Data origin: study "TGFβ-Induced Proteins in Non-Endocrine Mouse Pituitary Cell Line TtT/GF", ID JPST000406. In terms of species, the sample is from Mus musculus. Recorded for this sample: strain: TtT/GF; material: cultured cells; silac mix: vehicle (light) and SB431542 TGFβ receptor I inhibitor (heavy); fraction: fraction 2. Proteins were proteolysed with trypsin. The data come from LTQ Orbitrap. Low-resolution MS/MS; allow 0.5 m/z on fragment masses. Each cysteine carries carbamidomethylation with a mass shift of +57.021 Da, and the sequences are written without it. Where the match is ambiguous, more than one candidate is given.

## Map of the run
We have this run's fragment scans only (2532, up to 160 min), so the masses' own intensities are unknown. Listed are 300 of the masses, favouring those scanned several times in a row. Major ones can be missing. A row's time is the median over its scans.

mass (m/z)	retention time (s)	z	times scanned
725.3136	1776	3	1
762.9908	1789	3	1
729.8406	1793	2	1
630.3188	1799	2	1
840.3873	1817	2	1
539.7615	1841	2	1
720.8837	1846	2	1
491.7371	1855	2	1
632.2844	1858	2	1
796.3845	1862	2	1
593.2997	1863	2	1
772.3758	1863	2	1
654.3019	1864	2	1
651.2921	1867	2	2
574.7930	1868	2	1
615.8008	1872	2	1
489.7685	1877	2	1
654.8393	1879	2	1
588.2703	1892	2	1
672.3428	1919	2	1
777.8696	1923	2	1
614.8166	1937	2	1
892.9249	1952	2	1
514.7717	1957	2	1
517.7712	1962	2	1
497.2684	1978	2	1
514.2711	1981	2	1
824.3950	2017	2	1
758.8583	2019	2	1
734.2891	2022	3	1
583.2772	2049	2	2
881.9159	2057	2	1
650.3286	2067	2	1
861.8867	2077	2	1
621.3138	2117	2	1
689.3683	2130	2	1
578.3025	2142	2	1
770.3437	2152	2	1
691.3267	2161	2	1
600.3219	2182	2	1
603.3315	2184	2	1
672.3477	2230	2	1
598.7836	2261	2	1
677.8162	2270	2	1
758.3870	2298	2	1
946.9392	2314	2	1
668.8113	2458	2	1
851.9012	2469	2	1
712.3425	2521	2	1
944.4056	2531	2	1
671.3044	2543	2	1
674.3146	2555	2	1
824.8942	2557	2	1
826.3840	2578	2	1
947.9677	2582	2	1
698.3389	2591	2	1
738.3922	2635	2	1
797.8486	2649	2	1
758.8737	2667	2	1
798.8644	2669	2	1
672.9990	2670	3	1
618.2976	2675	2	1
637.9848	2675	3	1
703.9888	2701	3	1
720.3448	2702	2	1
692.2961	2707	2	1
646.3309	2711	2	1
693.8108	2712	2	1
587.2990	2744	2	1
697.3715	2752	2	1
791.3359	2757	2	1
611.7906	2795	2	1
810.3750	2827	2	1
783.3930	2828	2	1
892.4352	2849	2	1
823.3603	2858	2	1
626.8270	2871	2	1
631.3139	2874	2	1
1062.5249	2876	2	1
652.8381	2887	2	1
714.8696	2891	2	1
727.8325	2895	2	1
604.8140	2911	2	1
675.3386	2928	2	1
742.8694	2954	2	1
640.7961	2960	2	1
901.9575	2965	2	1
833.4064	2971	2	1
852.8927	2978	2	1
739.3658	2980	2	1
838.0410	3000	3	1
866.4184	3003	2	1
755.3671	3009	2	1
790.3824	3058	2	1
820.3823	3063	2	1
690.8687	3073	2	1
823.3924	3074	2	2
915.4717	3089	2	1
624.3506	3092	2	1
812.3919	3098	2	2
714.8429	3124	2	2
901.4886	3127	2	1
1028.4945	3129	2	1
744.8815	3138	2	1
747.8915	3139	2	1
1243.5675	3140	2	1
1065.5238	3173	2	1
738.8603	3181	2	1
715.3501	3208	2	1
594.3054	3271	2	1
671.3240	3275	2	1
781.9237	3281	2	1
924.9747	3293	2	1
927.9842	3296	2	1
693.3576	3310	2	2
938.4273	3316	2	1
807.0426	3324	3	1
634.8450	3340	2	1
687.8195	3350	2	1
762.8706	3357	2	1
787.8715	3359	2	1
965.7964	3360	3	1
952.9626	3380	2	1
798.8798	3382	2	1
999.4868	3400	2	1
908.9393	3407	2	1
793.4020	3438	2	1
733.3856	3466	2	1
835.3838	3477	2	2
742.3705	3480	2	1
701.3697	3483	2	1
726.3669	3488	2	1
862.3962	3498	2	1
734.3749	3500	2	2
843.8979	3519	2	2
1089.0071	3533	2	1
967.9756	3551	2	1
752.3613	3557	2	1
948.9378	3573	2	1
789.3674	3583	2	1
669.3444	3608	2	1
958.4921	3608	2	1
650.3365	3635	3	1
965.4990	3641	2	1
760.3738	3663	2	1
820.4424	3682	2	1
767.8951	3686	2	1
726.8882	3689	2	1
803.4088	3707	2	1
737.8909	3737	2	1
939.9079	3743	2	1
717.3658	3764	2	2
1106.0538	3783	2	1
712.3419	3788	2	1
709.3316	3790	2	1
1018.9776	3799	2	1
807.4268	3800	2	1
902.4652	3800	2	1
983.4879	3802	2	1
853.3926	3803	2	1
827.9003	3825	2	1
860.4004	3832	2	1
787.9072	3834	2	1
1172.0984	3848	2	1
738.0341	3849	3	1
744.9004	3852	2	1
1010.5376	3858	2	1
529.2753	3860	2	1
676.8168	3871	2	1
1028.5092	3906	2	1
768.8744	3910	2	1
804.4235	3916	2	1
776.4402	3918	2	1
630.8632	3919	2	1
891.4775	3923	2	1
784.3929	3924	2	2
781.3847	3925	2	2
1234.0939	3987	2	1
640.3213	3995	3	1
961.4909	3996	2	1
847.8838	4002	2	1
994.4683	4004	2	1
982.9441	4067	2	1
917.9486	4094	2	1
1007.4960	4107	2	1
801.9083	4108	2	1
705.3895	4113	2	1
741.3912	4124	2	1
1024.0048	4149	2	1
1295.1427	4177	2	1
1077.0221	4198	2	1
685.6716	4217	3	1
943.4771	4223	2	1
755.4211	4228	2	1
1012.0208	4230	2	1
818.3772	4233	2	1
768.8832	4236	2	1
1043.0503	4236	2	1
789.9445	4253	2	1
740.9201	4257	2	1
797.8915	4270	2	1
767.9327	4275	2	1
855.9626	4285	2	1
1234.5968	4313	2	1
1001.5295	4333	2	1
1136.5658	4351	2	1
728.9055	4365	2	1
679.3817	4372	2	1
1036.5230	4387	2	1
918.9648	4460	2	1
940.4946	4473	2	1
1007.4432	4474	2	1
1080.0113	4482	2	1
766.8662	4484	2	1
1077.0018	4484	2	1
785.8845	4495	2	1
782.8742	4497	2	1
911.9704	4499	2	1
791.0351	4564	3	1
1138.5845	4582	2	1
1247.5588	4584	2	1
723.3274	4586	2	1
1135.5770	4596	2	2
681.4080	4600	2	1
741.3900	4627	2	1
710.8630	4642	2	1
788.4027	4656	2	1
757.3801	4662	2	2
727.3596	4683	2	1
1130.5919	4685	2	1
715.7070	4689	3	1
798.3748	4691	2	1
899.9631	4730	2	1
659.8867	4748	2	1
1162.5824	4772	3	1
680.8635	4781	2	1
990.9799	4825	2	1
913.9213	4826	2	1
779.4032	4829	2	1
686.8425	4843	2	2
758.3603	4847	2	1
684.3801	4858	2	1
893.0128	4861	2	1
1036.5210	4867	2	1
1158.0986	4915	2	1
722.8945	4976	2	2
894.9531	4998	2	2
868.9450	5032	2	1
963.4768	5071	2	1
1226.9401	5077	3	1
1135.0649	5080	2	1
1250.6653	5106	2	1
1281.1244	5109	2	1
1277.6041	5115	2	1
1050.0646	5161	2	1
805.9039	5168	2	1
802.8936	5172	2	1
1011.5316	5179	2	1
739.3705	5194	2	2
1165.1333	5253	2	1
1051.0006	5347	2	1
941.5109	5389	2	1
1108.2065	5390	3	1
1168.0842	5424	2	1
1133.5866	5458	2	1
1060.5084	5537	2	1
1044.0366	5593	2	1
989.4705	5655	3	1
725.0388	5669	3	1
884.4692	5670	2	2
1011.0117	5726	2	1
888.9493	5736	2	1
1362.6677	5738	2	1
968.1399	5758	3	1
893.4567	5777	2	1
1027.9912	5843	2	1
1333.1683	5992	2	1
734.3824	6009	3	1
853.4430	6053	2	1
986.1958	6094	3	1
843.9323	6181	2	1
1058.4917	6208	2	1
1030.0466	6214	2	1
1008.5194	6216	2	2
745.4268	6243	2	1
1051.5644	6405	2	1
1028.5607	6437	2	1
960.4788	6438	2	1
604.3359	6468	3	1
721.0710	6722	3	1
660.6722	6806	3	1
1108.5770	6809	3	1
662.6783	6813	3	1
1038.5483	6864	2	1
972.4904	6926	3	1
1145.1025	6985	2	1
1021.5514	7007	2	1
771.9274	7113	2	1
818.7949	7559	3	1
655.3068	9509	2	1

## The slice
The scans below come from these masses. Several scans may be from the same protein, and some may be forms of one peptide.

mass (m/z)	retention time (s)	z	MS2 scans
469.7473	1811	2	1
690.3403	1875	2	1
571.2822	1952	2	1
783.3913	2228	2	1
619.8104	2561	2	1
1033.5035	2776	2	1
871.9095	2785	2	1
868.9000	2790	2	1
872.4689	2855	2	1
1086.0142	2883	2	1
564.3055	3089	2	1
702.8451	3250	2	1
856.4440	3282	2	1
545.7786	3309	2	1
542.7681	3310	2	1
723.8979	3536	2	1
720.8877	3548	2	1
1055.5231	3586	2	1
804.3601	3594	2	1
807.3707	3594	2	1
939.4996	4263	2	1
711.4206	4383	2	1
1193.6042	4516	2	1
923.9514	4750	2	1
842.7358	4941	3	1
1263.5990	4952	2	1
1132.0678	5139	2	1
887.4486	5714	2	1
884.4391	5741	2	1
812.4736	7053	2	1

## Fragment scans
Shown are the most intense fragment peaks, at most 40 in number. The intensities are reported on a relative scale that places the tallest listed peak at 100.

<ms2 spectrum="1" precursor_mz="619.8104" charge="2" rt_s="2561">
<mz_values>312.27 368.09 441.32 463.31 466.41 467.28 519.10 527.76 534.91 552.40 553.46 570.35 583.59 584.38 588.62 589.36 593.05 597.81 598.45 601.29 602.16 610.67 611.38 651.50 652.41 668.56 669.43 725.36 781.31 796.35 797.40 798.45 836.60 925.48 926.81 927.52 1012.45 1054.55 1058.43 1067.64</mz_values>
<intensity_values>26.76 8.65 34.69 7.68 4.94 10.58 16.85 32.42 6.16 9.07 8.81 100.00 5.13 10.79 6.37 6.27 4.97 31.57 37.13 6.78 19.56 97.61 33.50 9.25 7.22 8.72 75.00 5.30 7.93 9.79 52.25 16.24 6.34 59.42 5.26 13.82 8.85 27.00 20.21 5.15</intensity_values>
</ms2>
Rank 1: ALEQQVEEMR[Label:13C(6)]
Reliability: confident, 99%
Other contenders: -
Fragment matches:
y2 312.27
y3 441.32
y7^2 463.31
y8^2 527.76
b5-18 or y4-18 552.40
y4 or b5 570.35
y9^2 584.38
parent-18^2 610.67
b6-18 651.50
y5 669.43
b7-17 781.31
y6 797.40
y7 925.48
b8 927.52
y8 1054.55
b9 1058.43

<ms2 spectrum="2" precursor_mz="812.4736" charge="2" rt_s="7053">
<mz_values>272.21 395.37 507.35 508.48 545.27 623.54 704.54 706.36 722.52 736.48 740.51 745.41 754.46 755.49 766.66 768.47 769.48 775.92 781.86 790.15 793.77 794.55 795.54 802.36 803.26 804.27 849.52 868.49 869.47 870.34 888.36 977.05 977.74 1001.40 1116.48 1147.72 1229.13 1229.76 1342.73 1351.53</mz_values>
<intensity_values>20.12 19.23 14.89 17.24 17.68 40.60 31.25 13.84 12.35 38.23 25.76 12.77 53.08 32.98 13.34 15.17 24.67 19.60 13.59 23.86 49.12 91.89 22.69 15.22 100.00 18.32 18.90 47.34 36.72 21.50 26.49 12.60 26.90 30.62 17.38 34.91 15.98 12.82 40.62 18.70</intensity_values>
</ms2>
Rank 1: SEFIGLQLLDILTR[Label:13C(6)]
Reliability: confident, 99%
Other contenders: -
Fragment matches:
y3 395.37
y4 508.48
y5 623.54
y12^2 704.54
y6 736.48
parent-18^2 803.26
y7 849.52
b8 888.36
y8 977.74
b9 1001.40
b10 1116.48
y10 1147.72
b11 1229.76
b12 1342.73

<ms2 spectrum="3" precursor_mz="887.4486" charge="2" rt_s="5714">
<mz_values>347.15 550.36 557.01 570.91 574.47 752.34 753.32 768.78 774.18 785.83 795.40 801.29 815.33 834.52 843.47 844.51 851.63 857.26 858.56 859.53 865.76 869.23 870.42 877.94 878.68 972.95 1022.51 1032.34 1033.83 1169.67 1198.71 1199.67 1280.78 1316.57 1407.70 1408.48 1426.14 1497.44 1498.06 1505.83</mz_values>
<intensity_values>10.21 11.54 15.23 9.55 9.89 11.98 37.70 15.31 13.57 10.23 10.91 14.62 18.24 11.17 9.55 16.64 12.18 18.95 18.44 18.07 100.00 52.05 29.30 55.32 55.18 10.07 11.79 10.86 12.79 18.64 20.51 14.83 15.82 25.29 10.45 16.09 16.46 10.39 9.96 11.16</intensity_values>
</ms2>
Rank 1: ACLIFFDEIDAIGGAR[Label:13C(6)]
Reliability: leaning, 70%
Other contenders: -
Fragment matches:
y6 550.36
b6 752.34
parent-18^2 878.68
y10 1022.51
y11 1169.67
y12 1316.57
b12 1408.48

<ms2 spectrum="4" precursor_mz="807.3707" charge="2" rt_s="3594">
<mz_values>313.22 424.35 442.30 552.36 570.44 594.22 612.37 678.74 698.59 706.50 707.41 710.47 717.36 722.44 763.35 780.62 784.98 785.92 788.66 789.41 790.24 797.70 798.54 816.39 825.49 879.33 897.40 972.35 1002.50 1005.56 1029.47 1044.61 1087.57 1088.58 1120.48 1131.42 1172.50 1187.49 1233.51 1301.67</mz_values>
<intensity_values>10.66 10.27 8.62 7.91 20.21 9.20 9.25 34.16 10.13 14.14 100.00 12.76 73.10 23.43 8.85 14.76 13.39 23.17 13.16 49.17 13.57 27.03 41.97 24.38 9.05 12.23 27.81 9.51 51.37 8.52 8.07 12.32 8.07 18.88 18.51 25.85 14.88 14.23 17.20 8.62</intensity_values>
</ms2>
Rank 1: AEGPQEWVFQECK[Label:13C(6)]
Reliability: confident, 99%
Other contenders: -
Fragment matches:
y2 313.22
y3 442.30
y4-18 552.36
y4 570.44
b6-18 594.22
b6 612.37
y10^2 678.74
y11^2 707.41
y5 717.36
parent-18^2 798.54
y6 816.39
b8-18 879.33
b8 897.40
y7 1002.50
b9 1044.61
y8 1131.42
b10 1172.50
b11 1301.67

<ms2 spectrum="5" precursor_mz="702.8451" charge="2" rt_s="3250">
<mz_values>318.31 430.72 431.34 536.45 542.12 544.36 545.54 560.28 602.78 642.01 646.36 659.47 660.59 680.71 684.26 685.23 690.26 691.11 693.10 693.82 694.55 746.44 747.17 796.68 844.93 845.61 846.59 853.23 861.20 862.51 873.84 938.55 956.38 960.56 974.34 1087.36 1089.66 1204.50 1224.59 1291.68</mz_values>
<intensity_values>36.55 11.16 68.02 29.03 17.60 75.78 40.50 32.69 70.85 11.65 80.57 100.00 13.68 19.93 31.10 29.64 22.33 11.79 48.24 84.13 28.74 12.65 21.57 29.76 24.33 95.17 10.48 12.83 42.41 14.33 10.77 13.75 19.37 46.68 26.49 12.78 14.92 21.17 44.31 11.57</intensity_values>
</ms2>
Rank 1: ISDEDWDIIHR[Label:13C(6)]
Reliability: confident, 99%
Other contenders: -
Fragment matches:
y2 318.31
y3 431.34
y8-18^2 536.45
b5-18 542.12
y4 544.36
b5 560.28
y9^2 602.78
y10^2 646.36
y5 659.47
y5 isotope 660.59
parent-18^2 693.82
b6 746.44
y6 845.61
y6 isotope 846.59
b7 861.20
b8-18 956.38
y7 960.56
b8 974.34
b9 1087.36
y8 1089.66
y9 1204.50
b10 1224.59
y10 1291.68

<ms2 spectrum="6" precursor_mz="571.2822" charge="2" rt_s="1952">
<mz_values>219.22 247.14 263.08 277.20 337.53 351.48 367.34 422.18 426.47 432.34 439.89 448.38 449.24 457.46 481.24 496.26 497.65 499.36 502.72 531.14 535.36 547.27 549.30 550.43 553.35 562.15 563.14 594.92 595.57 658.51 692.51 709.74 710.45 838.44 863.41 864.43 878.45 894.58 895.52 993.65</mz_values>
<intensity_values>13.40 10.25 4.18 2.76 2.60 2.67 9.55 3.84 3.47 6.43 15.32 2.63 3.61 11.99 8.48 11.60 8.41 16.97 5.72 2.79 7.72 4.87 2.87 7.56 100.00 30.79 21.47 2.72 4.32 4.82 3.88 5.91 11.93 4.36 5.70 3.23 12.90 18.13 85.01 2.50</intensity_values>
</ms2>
Rank 1: FVGQDVEGER[Label:13C(6)]
Reliability: confident, 99%
Other contenders: -
Fragment matches:
a2 219.22
b2 247.14
y3 367.34
b4 432.34
y8^2 448.38
y4 496.26
b5 547.27
parent-18^2 562.15
y6-18 692.51
y6 710.45
y7 838.44
y8-17 878.45
y8 895.52

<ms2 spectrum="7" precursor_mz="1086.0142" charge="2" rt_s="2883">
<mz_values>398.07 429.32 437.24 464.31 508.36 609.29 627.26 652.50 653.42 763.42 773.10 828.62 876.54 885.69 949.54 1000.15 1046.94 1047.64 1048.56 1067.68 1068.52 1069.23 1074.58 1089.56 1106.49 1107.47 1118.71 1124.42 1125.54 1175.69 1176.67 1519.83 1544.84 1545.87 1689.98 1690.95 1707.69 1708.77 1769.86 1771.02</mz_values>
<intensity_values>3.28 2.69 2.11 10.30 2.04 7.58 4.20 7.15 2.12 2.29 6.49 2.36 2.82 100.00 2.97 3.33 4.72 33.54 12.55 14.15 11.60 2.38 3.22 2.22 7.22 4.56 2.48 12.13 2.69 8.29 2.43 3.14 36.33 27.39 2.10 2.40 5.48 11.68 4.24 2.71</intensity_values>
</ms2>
Rank 1: GDTGAPGAPGSQGAPGLQGMPGER[Label:13C(6)]
Reliability: fairly confident, 90%
Other contenders: -
Fragment matches:
y4 464.31
b8-18 609.29
b8 627.26
y16^2 773.10
y19^2 885.69
y21^2 949.54
y22^2 1000.15
y10 1047.64
y10 isotope 1048.56
b14-18 1106.49
y11 1118.71
b14 1124.42
b14 isotope 1125.54
y12 1175.69
y12 isotope 1176.67
b18 1519.83
y16 1544.84
y16 isotope 1545.87
b20-18 1689.98
b20-17 1690.95
b20 1707.69
y19 1769.86
y19 isotope 1771.02

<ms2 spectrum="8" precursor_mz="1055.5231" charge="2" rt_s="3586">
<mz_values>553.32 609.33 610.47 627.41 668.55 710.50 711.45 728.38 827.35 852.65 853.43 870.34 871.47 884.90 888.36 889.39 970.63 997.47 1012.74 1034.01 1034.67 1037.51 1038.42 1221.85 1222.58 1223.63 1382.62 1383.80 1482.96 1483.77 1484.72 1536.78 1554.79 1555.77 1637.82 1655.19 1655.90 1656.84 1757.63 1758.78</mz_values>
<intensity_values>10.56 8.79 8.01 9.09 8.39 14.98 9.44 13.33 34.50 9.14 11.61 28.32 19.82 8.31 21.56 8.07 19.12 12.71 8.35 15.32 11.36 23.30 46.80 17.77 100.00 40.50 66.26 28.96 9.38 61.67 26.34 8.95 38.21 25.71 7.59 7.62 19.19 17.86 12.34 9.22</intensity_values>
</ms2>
Rank 1: GGINLTATCPQSELDAETVK[Label:13C(6)]
Reliability: confident, 99%
Other contenders: -
Fragment matches:
y5 553.32
b7-18 609.33
b7 627.41
b8-18 710.50
b8 728.38
b9-18 870.34
b9-18 isotope 871.47
y16^2 884.90
b9 888.36
b9 isotope 889.39
y9 997.47
y11 1222.58
y11 isotope 1223.63
y12 1382.62
y12 isotope 1383.80
y13 1483.77
y13 isotope 1484.72
y14-18 1536.78
y14 1554.79
y14 isotope 1555.77
y15-18 1637.82
y15 1655.90
y15 isotope 1656.84
b17 1757.63
b17 isotope 1758.78

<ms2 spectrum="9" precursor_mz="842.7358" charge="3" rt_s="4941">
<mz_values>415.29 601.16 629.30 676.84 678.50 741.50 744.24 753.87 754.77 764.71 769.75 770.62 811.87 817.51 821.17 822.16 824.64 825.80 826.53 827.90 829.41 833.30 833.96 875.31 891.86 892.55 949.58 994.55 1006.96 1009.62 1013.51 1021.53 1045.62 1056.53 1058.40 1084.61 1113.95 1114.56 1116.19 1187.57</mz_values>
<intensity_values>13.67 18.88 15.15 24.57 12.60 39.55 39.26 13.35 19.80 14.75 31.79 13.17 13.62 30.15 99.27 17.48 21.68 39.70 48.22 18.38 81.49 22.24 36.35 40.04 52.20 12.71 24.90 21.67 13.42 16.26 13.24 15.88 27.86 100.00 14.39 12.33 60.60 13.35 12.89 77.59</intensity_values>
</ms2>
Rank 1: TVLSANADHMAQIEGLMDDVDFK[Label:13C(6)]
Reliability: fairly confident, 90%
Other contenders: -
Fragment matches:
y3 415.29
y5 629.30
b13^2 676.84
b14^2 741.50
y6 744.24
b15^2 769.75
b16-18^2 817.51
b16^2 826.53
y7 875.31
b17^2 891.86
b18^2 949.58
b19^2 1006.96
y9 1045.62
b20^2 1056.53
b21^2 1113.95
b22^2 1187.57

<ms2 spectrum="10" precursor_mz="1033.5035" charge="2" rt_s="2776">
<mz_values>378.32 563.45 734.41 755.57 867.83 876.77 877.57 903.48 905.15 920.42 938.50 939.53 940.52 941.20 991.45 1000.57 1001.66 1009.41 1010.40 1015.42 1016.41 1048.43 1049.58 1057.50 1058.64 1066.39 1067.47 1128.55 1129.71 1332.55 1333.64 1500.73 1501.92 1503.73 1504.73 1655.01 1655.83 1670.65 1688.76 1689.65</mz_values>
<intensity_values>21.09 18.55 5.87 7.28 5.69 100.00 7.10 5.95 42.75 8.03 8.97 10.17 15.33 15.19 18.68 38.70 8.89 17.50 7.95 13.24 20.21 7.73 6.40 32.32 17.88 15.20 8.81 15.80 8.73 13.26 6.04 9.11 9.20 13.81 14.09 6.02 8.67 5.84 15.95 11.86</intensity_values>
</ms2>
Rank 1: GEAGPPGPAGFAGPPGADGQPGAK[Label:13C(6)]
Reliability: confident, 99%
Other contenders: -
Fragment matches:
y4 378.32
y6 563.45
b9 734.41
y20^2 876.77
y10 903.48
y21^2 905.15
b11-18 920.42
b11 938.50
y22^2 940.52
b12-18 991.45
y11 1000.57
y11 isotope 1001.66
b12 1009.41
b12 isotope 1010.40
b13-18 1048.43
b13-18 isotope 1049.58
y12 1057.50
y12 isotope 1058.64
b13 1066.39
b13 isotope 1067.47
y13 1128.55
y13 isotope 1129.71
y15 1332.55
y15 isotope 1333.64
y17 1500.73
y17 isotope 1501.92
b18 1503.73
b18 isotope 1504.73
y19 1655.01
b20-18 1670.65
b20 1688.76
b20 isotope 1689.65

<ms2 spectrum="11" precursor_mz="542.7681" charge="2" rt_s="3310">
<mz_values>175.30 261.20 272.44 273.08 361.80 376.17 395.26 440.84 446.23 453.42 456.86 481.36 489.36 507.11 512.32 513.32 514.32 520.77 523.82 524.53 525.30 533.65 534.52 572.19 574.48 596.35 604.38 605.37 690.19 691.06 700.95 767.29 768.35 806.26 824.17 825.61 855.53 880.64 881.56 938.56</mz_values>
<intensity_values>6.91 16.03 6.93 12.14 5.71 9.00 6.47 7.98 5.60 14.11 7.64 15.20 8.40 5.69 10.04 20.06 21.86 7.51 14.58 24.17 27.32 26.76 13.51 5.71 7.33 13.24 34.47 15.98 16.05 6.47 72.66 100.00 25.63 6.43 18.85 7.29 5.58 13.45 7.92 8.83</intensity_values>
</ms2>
Rank 1: FGIYDIDNK
Reliability: confident, 99%
Other contenders: -
Fragment matches:
y2 261.20
y3 376.17
y7^2 440.84
b4 481.36
y4 489.36
parent-18^2 533.65
b5 596.35
y5 604.38
y5 isotope 605.37
y6 767.29
y6 isotope 768.35
b7-18 806.26
y7 880.64
y7 isotope 881.56
b8 938.56

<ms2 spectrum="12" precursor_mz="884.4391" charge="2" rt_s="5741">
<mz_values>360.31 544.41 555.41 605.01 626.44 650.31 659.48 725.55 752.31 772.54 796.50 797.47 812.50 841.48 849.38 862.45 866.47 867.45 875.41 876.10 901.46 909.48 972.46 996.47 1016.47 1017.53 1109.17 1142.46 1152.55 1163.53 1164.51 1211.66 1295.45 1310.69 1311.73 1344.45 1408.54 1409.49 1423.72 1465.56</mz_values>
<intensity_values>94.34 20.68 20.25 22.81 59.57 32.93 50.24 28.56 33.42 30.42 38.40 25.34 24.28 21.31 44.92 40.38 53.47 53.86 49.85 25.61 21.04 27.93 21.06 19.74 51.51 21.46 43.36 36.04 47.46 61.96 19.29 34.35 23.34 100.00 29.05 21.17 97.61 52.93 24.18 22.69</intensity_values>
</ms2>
Rank 1: ACLIFFDEIDAIGGAR
Reliability: confident, 99%
Other contenders: -
Fragment matches:
y4 360.31
y6 544.41
y7 659.48
b6 752.31
y8 772.54
b7-18 or y15^2 849.38
b7 867.45
parent-18^2 875.41
y9 901.46
b8 996.47
y10 1016.47
y10 isotope 1017.53
y11 1163.53
y11 isotope 1164.51
b11 1295.45
y12 1310.69
y12 isotope 1311.73
b12 1408.54
b12 isotope 1409.49
y13 1423.72
b13 1465.56

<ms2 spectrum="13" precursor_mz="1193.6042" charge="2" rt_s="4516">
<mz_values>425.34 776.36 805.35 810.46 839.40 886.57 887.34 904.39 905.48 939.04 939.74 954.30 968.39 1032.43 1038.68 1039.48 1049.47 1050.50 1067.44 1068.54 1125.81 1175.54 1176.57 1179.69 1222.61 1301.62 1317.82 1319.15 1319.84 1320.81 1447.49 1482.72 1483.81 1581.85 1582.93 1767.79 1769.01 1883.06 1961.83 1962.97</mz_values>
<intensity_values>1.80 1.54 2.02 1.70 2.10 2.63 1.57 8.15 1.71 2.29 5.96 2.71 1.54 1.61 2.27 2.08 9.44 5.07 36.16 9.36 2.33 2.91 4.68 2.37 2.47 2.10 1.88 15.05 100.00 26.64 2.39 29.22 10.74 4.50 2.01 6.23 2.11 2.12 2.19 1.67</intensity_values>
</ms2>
Rank 1: YQVLDGEVYPPSVEQASVLMR[Label:13C(6)]
Reliability: confident, 99%
Other contenders: -
Fragment matches:
y3 425.34
b7 805.35
y7 810.46
b8-18 886.57
b8 904.39
b8 isotope 905.48
y9 1038.68
b9-18 1049.47
b9 1067.44
b9 isotope 1068.54
y10 1125.81
y11 1222.61
y12-18 1301.62
y12 1319.84
y12 isotope 1320.81
b13 1447.49
y13 1482.72
y13 isotope 1483.81
y14 1581.85
y14 isotope 1582.93
y16 1767.79
y17 1883.06
b18 1961.83
b18 isotope 1962.97

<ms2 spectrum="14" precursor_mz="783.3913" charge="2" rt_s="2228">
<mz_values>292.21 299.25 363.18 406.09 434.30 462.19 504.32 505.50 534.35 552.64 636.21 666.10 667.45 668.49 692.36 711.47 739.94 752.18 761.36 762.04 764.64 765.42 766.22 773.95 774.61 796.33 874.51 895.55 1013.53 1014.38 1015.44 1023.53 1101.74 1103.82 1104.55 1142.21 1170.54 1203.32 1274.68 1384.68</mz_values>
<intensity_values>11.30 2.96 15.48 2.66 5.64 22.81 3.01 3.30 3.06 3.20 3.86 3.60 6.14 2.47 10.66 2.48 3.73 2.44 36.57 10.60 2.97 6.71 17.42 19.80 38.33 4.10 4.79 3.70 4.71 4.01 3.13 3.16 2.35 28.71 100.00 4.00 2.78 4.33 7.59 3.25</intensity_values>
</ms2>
Rank 1: YQAVPSEVPSEEPK[Label:13C(6)]
Reliability: leaning, 75%
Other contenders: -
Fragment matches:
b2 292.21
b3 363.18
a4 434.30
b4 462.19
y9^2 504.32
y6 692.36
parent-18^2 774.61
b8 874.51
y10 1104.55
b11-17 1170.54
y12 1274.68
y13-18 1384.68

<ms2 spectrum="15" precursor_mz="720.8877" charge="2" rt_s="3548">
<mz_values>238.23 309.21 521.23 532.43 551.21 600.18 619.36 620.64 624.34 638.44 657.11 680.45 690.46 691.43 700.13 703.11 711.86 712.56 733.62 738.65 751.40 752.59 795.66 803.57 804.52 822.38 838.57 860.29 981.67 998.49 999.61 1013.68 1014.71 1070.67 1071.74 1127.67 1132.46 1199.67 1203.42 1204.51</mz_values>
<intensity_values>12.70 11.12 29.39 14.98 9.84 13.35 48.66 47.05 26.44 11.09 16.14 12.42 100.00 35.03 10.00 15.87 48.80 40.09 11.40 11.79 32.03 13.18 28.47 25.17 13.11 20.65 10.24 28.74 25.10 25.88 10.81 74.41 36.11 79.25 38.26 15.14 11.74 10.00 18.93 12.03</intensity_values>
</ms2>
Rank 1: AGIEGPLLASEVER
Reliability: confident, 99%
Other contenders: -
Fragment matches:
y4 532.43
y5 619.36
b7 638.44
y12^2 657.11
y6 690.46
y6 isotope 691.43
parent-18^2 711.86
b8 751.40
b8 isotope 752.59
y7 803.57
y9 1013.68
y9 isotope 1014.71
y10 1070.67
y10 isotope 1071.74
y11 1199.67

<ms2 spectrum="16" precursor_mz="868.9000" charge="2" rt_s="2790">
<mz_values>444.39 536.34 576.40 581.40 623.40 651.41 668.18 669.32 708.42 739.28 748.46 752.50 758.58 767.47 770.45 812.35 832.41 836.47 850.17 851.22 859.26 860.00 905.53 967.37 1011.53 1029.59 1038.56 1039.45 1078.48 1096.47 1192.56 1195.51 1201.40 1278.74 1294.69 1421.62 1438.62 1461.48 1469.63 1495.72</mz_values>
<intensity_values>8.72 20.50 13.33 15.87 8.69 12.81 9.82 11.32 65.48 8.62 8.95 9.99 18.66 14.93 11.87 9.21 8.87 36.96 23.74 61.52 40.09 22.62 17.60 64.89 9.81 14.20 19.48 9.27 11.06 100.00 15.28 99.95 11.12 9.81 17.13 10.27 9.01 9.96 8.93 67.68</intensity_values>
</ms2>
Rank 1: IQGGSVVEMQGDEMTR
Reliability: confident, 99%
Other contenders: -
Fragment matches:
y4 536.34
b7-18 623.40
y5 651.41
y6 708.42
y14^2 748.46
b8-18 752.50
b8 770.45
y15^2 812.35
y7 836.47
parent-18^2 860.00
y8 967.37
b10-18 1011.53
b10 1029.59
y9-18 1078.48
y9 1096.47
y10 1195.51
y11 1294.69
y13-17 1421.62
y13 1438.62
y14 1495.72

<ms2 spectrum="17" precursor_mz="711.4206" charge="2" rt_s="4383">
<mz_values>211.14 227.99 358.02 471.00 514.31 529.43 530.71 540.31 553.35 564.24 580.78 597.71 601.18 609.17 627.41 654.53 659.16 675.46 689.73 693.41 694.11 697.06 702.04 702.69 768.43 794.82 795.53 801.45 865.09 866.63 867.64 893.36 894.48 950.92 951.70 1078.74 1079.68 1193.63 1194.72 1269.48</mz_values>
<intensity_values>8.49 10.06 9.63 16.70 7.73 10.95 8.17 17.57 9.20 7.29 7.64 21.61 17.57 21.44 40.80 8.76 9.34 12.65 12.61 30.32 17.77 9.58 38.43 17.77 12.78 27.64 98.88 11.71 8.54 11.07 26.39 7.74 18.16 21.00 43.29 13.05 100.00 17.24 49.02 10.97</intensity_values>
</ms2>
Rank 1: LDELGVPLYAVVK[Label:13C(6)]
Reliability: confident, 99%
Other contenders: -
Fragment matches:
b2-18 211.14
b3 358.02
b4 471.00
y11^2 597.71
b6-18 609.17
b6 627.41
parent-18^2 702.04
y7 795.53
y8 894.48
y9 951.70
y11 1193.63
b12 1269.48

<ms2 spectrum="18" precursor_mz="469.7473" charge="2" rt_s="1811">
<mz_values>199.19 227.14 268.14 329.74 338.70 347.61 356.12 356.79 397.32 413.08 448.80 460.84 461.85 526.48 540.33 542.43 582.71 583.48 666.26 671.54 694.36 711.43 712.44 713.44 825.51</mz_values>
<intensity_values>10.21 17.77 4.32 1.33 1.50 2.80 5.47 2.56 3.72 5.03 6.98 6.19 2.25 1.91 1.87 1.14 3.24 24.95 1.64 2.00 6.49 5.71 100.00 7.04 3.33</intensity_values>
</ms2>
Rank 1: LLEGEESR[Label:13C(6)]
Reliability: confident, 99%
Other contenders: -
Fragment matches:
a2 199.19
b2 227.14
y2 268.14
b3 356.12
y6^2 356.79
y3 397.32
parent-18^2 460.84
b5 542.43
y5 583.48
y6-18 694.36
y6 712.44
y6 isotope 713.44
y7 825.51

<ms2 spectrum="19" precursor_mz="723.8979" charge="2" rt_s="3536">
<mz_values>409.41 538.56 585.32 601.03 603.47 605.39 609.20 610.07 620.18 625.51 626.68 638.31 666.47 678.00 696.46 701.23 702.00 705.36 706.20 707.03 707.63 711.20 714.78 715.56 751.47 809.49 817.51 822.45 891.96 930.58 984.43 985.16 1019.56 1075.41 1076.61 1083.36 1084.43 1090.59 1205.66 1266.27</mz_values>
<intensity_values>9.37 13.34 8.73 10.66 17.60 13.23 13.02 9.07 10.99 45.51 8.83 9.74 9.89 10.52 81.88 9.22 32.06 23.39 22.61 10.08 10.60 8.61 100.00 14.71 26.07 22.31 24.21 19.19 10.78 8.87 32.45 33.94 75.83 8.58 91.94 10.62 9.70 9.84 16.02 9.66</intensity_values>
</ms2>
Relative to scan 15, the neutral mass is about 6.02 Da heavier. Shared peaks include scan 15's b7 and b8. Shifted by that mass: that scan's y5 to 625.51, y6 to 696.46, y7 to 809.49, y9 to 1019.56, y10 to 1076.61.
Rank 1: AGIEGPLLASEVER[Label:13C(6)]
Reliability: confident, 99%
Other contenders: -
Fragment matches:
y3 409.41
y11^2 603.47
y5 625.51
y5 isotope 626.68
b7 638.31
y6 696.46
parent-18^2 714.78
b8 751.47
y7 809.49
b9 822.45
y9 1019.56
y10 1076.61
y11 1205.66

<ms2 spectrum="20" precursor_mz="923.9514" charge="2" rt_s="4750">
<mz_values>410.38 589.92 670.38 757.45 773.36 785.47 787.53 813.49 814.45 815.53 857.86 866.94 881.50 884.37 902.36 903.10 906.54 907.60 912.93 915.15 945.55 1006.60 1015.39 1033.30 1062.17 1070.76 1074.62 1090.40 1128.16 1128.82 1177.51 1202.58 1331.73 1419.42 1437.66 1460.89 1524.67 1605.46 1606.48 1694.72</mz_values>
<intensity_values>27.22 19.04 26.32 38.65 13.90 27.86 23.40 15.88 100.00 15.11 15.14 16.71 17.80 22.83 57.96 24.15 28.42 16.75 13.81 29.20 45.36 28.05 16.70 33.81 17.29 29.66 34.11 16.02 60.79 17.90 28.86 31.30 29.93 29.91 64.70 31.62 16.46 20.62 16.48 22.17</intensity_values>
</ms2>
Rank 1: SWIEEQEMGSFLSVAK[Label:13C(6)]
Reliability: confident, 99%
Other contenders: -
Fragment matches:
y4 410.38
y6 670.38
y7 757.45
b6 773.36
y14^2 787.53
y8 814.45
y8 isotope 815.53
b7-18 884.37
b7 902.36
parent-18^2 915.15
y9 945.55
b8-18 1015.39
b8 1033.30
y10 1074.62
b9 1090.40
b10 1177.51
y11 1202.58
y12 1331.73
b12 1437.66
y13 1460.89
b13 1524.67
b15 1694.72

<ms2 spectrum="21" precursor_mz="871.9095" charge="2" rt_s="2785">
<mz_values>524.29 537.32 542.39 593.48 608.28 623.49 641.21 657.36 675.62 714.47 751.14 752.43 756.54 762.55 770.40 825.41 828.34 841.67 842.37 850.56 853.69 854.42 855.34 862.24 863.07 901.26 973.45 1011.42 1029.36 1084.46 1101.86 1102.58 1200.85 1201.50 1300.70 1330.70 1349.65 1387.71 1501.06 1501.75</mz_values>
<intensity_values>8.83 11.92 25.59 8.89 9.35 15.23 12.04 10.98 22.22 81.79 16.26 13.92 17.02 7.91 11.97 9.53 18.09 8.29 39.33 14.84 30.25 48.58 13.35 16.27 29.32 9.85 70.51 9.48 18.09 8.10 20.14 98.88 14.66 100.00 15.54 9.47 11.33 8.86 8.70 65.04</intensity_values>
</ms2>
Compared with scan 16, the neutral mass is about 6.02 Da heavier. The peaks in common include that scan's b8 and b10. Moved by the same mass: that scan's y5 to 657.36, y6 to 714.47, y7 to 842.37, y8 to 973.45, y9 to 1102.58.
Rank 1: IQGGSVVEMQGDEMTR[Label:13C(6)]
Reliability: confident, 99%
Other contenders: -
Fragment matches:
b6-18 or y4-18 524.29
y4 or b6 542.39
b7-18 623.49
b7 641.21
y5 657.36
y6 714.47
b8-18 752.43
b8 770.40
y7-17 825.41
y7 842.37
parent-18^2 863.07
b9 901.26
y8 973.45
b10-18 1011.42
b10 1029.36
y9-18 1084.46
y9 1102.58
y10 1201.50
y11 1300.70
b13 1330.70
y12 1387.71
y14 1501.75

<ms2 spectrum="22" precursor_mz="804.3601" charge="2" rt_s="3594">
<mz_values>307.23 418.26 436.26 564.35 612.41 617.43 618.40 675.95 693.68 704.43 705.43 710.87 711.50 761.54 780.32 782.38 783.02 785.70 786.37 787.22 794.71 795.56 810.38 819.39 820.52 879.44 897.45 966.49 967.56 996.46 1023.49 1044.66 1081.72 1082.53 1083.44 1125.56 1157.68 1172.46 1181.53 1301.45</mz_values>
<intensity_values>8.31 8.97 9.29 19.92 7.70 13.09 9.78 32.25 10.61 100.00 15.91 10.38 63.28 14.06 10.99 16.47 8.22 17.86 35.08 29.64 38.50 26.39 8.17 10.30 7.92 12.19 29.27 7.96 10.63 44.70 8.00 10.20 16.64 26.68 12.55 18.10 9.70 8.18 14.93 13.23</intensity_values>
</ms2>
Relative to scan 4, the neutral mass is about 6.02 Da lighter. Shared peaks include that scan's b6, b8, b9, b10 and b11. Shifted by that mass: that scan's y2 to 307.23, y3 to 436.26, y4 to 564.35, y5 to 711.50, y6 to 810.38.
Rank 1: AEGPQEWVFQECK
Reliability: confident, 99%
Other contenders: -
Fragment matches:
y2 307.23
y3-18 418.26
y3 436.26
y4 564.35
b6 612.41
y10^2 675.95
y11^2 704.43
y5 711.50
b7-18 780.32
y6 810.38
b8-18 879.44
b8 897.45
y7 996.46
b9 1044.66
y8 1125.56
b10 1172.46
b11 1301.45

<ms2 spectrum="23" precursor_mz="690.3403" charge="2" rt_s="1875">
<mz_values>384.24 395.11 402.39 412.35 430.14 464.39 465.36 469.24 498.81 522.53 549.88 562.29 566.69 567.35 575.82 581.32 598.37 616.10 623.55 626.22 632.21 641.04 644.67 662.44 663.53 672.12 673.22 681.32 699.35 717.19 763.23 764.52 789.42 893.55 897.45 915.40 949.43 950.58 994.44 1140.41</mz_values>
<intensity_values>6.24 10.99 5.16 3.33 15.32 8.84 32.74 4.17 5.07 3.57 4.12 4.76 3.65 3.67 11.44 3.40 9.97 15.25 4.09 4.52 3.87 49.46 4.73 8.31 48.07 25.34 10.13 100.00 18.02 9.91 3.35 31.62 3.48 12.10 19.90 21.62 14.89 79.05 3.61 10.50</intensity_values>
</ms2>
Rank 1: GGDSIGETPTPGASK[Label:13C(6)]
Reliability: confident, 99%
Other contenders: -
Fragment matches:
a5 402.39
b5-18 412.35
b5 430.14
y5 465.36
b6-18 469.24
y12^2 575.82
b7-18 598.37
b7 616.10
y7 663.53
parent-18^2 681.32
b8-18 699.35
b8 717.19
y8 764.52
y9 893.55
b10-18 897.45
b10 915.40
y10 950.58
b11-18 994.44
b13 1140.41

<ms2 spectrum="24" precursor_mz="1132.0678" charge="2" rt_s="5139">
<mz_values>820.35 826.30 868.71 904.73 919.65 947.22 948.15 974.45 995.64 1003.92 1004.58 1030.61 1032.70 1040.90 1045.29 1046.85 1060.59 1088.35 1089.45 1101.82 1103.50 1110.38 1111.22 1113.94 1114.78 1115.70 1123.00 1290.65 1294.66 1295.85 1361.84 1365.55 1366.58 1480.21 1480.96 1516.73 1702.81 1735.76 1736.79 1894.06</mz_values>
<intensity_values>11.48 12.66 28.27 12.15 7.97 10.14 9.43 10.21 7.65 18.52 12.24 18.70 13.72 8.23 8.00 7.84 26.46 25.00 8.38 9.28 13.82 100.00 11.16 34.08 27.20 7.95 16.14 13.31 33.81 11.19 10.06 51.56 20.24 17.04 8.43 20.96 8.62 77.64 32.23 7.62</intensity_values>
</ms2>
Rank 1: LSATSTWLEDEGFGATTVMLK[Label:13C(6)]
Reliability: leaning, 75%
Other contenders: -
Fragment matches:
y8 826.30
y10 1030.61
parent-18^2 1123.00
b12 1290.65
y14 1516.73
y15 1702.81

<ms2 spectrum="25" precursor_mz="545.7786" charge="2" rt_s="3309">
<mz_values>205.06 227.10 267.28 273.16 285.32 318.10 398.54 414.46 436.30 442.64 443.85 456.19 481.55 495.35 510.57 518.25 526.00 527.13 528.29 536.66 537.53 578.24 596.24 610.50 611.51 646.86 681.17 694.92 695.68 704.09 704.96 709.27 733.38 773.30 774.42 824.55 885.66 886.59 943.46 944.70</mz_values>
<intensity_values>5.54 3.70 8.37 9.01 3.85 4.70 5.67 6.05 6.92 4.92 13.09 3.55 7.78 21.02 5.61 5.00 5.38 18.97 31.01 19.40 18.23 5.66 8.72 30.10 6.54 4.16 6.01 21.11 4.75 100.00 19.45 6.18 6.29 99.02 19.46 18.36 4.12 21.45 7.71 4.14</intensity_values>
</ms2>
Relative to scan 11, the neutral mass is about 6.02 Da heavier. Recurring here: scan 11's b5. Shifted by that mass: that scan's y2 to 267.28, y4 to 495.35, y5 to 610.50, y6 to 773.30, y7 to 886.59.
Rank 1: FGIYDIDNK[Label:13C(6)]
Reliability: confident, 99%
Other contenders: -
Fragment matches:
b2 205.06
y2 267.28
b3 318.10
y7^2 443.85
y4 495.35
parent-18^2 536.66
b5-18 578.24
b5 596.24
y5 610.50
y5 isotope 611.51
b6 709.27
y6 773.30
y6 isotope 774.42
b7 824.55
y7 886.59
y8 943.46

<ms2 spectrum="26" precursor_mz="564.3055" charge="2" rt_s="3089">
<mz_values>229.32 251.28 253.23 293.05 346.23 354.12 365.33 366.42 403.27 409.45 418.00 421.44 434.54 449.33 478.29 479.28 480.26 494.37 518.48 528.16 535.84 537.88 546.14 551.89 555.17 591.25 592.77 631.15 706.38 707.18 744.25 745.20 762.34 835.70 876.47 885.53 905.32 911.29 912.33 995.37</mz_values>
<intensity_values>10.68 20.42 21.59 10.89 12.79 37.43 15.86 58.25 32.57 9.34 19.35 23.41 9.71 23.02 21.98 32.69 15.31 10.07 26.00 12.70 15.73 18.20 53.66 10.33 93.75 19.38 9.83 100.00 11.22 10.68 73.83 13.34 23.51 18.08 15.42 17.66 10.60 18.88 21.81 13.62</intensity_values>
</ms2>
Rank 1: EYQDLLNVK[Label:13C(6)]
Reliability: confident, 99%
Other contenders: -
Fragment matches:
b2 293.05
y6^2 354.12
y3 366.42
b3-18 403.27
b3 421.44
y4 479.28
parent-18^2 555.17
b6 762.34
y7 835.70
b7 876.47

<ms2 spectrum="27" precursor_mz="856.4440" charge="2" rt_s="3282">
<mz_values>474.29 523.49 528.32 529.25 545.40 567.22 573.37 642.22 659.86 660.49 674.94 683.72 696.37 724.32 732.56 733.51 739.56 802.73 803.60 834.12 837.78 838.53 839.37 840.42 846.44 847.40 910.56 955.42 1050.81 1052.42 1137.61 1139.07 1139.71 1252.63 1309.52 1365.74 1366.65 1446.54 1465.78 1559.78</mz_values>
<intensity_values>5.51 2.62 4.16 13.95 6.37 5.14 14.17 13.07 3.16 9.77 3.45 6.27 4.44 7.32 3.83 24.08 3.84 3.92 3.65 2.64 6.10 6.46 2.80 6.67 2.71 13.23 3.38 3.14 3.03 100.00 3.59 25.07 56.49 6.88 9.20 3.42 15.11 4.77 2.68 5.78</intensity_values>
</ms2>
Rank 1: VFVGGLSPDTSEEQIK[Label:13C(6)]
Reliability: confident, 99%
Other contenders: -
Fragment matches:
y4 523.49
a6 545.40
b6 573.37
b7-18 642.22
b7 660.49
y14^2 733.51
y7 840.42
parent-18^2 847.40
y9 1052.42
y10 1139.71
y11 1252.63
y12 1309.52
y13 1366.65
b14 1446.54
y14 1465.78
b15 1559.78

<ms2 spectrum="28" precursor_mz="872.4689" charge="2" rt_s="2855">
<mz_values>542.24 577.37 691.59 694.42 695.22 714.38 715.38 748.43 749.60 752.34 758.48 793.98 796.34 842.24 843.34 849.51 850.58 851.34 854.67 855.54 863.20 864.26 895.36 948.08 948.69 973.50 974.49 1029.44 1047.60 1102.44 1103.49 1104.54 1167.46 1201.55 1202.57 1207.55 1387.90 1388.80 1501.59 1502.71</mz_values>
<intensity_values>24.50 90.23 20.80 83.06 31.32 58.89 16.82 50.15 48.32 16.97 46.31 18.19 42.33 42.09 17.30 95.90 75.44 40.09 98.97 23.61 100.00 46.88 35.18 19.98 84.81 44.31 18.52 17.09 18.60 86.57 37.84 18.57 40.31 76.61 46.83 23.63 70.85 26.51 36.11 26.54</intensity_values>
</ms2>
Rank 1: VEQPQDVVTGNPTVVR[Label:13C(6)]
Reliability: confident, 99%
Other contenders: -
Fragment matches:
y5 577.37
y6 691.59
y13^2 694.42
y7 748.43
y14^2 758.48
b7 796.34
y8 849.51
parent-18^2 863.20
b8 895.36
y9 948.69
y10 1047.60
b11 1167.46
y13 1387.90
y13 isotope 1388.80

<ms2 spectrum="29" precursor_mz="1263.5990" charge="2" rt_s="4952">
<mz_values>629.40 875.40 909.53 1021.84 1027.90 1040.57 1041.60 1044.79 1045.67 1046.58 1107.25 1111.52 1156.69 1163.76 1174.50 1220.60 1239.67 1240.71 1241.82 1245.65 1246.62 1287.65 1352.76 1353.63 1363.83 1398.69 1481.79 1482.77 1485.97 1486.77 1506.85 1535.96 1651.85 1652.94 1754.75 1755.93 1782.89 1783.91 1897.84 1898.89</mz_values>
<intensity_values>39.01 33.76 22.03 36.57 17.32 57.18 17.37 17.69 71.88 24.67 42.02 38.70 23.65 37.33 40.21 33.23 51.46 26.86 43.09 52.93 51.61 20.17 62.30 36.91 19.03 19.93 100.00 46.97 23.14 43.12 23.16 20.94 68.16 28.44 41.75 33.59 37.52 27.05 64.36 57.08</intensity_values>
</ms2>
The same neutral mass as scan 9, in a different charge state and at about the same time. The peaks in common include scan 9's y5, y7 and y9.
Rank 1: TVLSANADHMAQIEGLMDDVDFK[Label:13C(6)]
Reliability: confident, 99%
Other contenders: -
Fragment matches:
y5 629.40
y7 875.40
b9 909.53
y18^2 1027.90
b10 1040.57
b10 isotope 1041.60
y9 1045.67
y9 isotope 1046.58
y20^2 1107.25
b11 1111.52
y10-18 1156.69
y21^2 1163.76
y10 1174.50
b12 1239.67
b12 isotope 1240.71
y11 1287.65
b13 1352.76
b13 isotope 1353.63
y12-17 1398.69
b14 1481.79
b14 isotope 1482.77
y13 1486.77
b16 1651.85
b16 isotope 1652.94
y15 1754.75
y15 isotope 1755.93
b17 1782.89
b17 isotope 1783.91
b18 1897.84
b18 isotope 1898.89

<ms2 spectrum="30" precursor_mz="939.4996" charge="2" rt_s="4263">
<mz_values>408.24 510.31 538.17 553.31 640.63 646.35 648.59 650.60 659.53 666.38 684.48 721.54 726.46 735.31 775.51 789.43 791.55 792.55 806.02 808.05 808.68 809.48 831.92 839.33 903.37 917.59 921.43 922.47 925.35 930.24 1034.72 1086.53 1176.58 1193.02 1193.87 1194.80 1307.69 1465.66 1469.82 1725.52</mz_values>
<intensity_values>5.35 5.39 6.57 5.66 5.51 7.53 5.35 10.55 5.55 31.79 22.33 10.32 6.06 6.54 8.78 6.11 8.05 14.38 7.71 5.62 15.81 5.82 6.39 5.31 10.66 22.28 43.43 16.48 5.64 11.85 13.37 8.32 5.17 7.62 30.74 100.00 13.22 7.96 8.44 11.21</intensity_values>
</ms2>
Rank 1: TVQELLPASFGPEDLQK[Label:13C(6)]
Reliability: fairly confident, 90%
Other contenders: -
Fragment matches:
b5-18 553.31
b6-18 666.38
b6 684.48
y6 735.31
y14^2 or y7-17 775.51
y7 792.55
y15^2 839.33
b9-18 or y8-18 921.43
parent-18^2 930.24
b10 1086.53
y11-18 1176.58
y11 1194.80
y12 1307.69

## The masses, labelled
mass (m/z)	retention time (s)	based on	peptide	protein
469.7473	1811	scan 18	LLEGEESR[Label:13C(6)]	Vim (or a close relative)
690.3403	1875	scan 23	GGDSIGETPTPGASK[Label:13C(6)]	Sf3b1
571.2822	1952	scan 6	FVGQDVEGER[Label:13C(6)]	Ctps1
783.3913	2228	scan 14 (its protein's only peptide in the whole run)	YQAVPSEVPSEEPK[Label:13C(6)] (uncertain)	Eif2a, if the peptide is right (rests on one peptide)
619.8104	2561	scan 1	ALEQQVEEMR[Label:13C(6)]	Myh10
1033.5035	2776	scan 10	GEAGPPGPAGFAGPPGADGQPGAK[Label:13C(6)]	Col1a1
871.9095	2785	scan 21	IQGGSVVEMQGDEMTR[Label:13C(6)]	Idh1
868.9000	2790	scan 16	IQGGSVVEMQGDEMTR	Idh1
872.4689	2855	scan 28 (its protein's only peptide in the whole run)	VEQPQDVVTGNPTVVR[Label:13C(6)]	Iqgap3 (rests on one peptide)
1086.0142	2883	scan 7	GDTGAPGAPGSQGAPGLQGMPGER[Label:13C(6)]	Col1a1
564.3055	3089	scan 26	EYQDLLNVK[Label:13C(6)]	Vim (or a close relative)
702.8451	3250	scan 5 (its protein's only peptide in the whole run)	ISDEDWDIIHR[Label:13C(6)]	Hsd17b4 (rests on one peptide)
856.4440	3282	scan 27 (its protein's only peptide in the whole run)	VFVGGLSPDTSEEQIK[Label:13C(6)]	Hnrnpdl (rests on one peptide)
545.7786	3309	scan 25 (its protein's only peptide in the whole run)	FGIYDIDNK[Label:13C(6)]	Cpne1 (or a close relative) (rests on one peptide)
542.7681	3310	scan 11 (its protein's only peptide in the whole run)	FGIYDIDNK	Cpne1 (or a close relative) (rests on one peptide)
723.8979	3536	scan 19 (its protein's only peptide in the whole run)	AGIEGPLLASEVER[Label:13C(6)]	Son (rests on one peptide)
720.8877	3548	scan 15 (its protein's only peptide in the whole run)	AGIEGPLLASEVER	Son (rests on one peptide)
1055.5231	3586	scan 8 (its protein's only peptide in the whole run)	GGINLTATCPQSELDAETVK[Label:13C(6)]	Drg1 (rests on one peptide)
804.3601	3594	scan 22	AEGPQEWVFQECK	Ide
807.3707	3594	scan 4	AEGPQEWVFQECK[Label:13C(6)]	Ide
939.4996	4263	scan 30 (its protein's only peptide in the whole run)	TVQELLPASFGPEDLQK[Label:13C(6)]	Cda (rests on one peptide)
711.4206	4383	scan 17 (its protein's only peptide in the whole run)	LDELGVPLYAVVK[Label:13C(6)]	Prxl2a (rests on one peptide)
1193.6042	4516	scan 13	YQVLDGEVYPPSVEQASVLMR[Label:13C(6)]	Ptgs1
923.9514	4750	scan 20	SWIEEQEMGSFLSVAK[Label:13C(6)]	Lap3
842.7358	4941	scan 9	TVLSANADHMAQIEGLMDDVDFK[Label:13C(6)]	Hyou1
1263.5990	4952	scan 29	TVLSANADHMAQIEGLMDDVDFK[Label:13C(6)]	Hyou1
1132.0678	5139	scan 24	LSATSTWLEDEGFGATTVMLK[Label:13C(6)] (uncertain)	Hyou1, if the peptide is right
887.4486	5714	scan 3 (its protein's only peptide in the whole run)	ACLIFFDEIDAIGGAR[Label:13C(6)] (uncertain)	Psmc2, if the peptide is right (rests on one peptide)
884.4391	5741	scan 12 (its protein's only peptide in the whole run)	ACLIFFDEIDAIGGAR	Psmc2 (rests on one peptide)
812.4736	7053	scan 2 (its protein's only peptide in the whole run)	SEFIGLQLLDILTR[Label:13C(6)]	Inf2 (rests on one peptide)

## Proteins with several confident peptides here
- Scans 7 and 10: 2 peptides of Collagen alpha-1(I) chain (Col1a1, P11087). These scans cover residues 699-722 and 792-815 of its 1453 residues.
- Scans 18 and 26: 2 peptides of Vimentin (Vim, P20152). These scans cover residues 382-390 and 403-410 of its 466 residues. Each could also come from a close relative.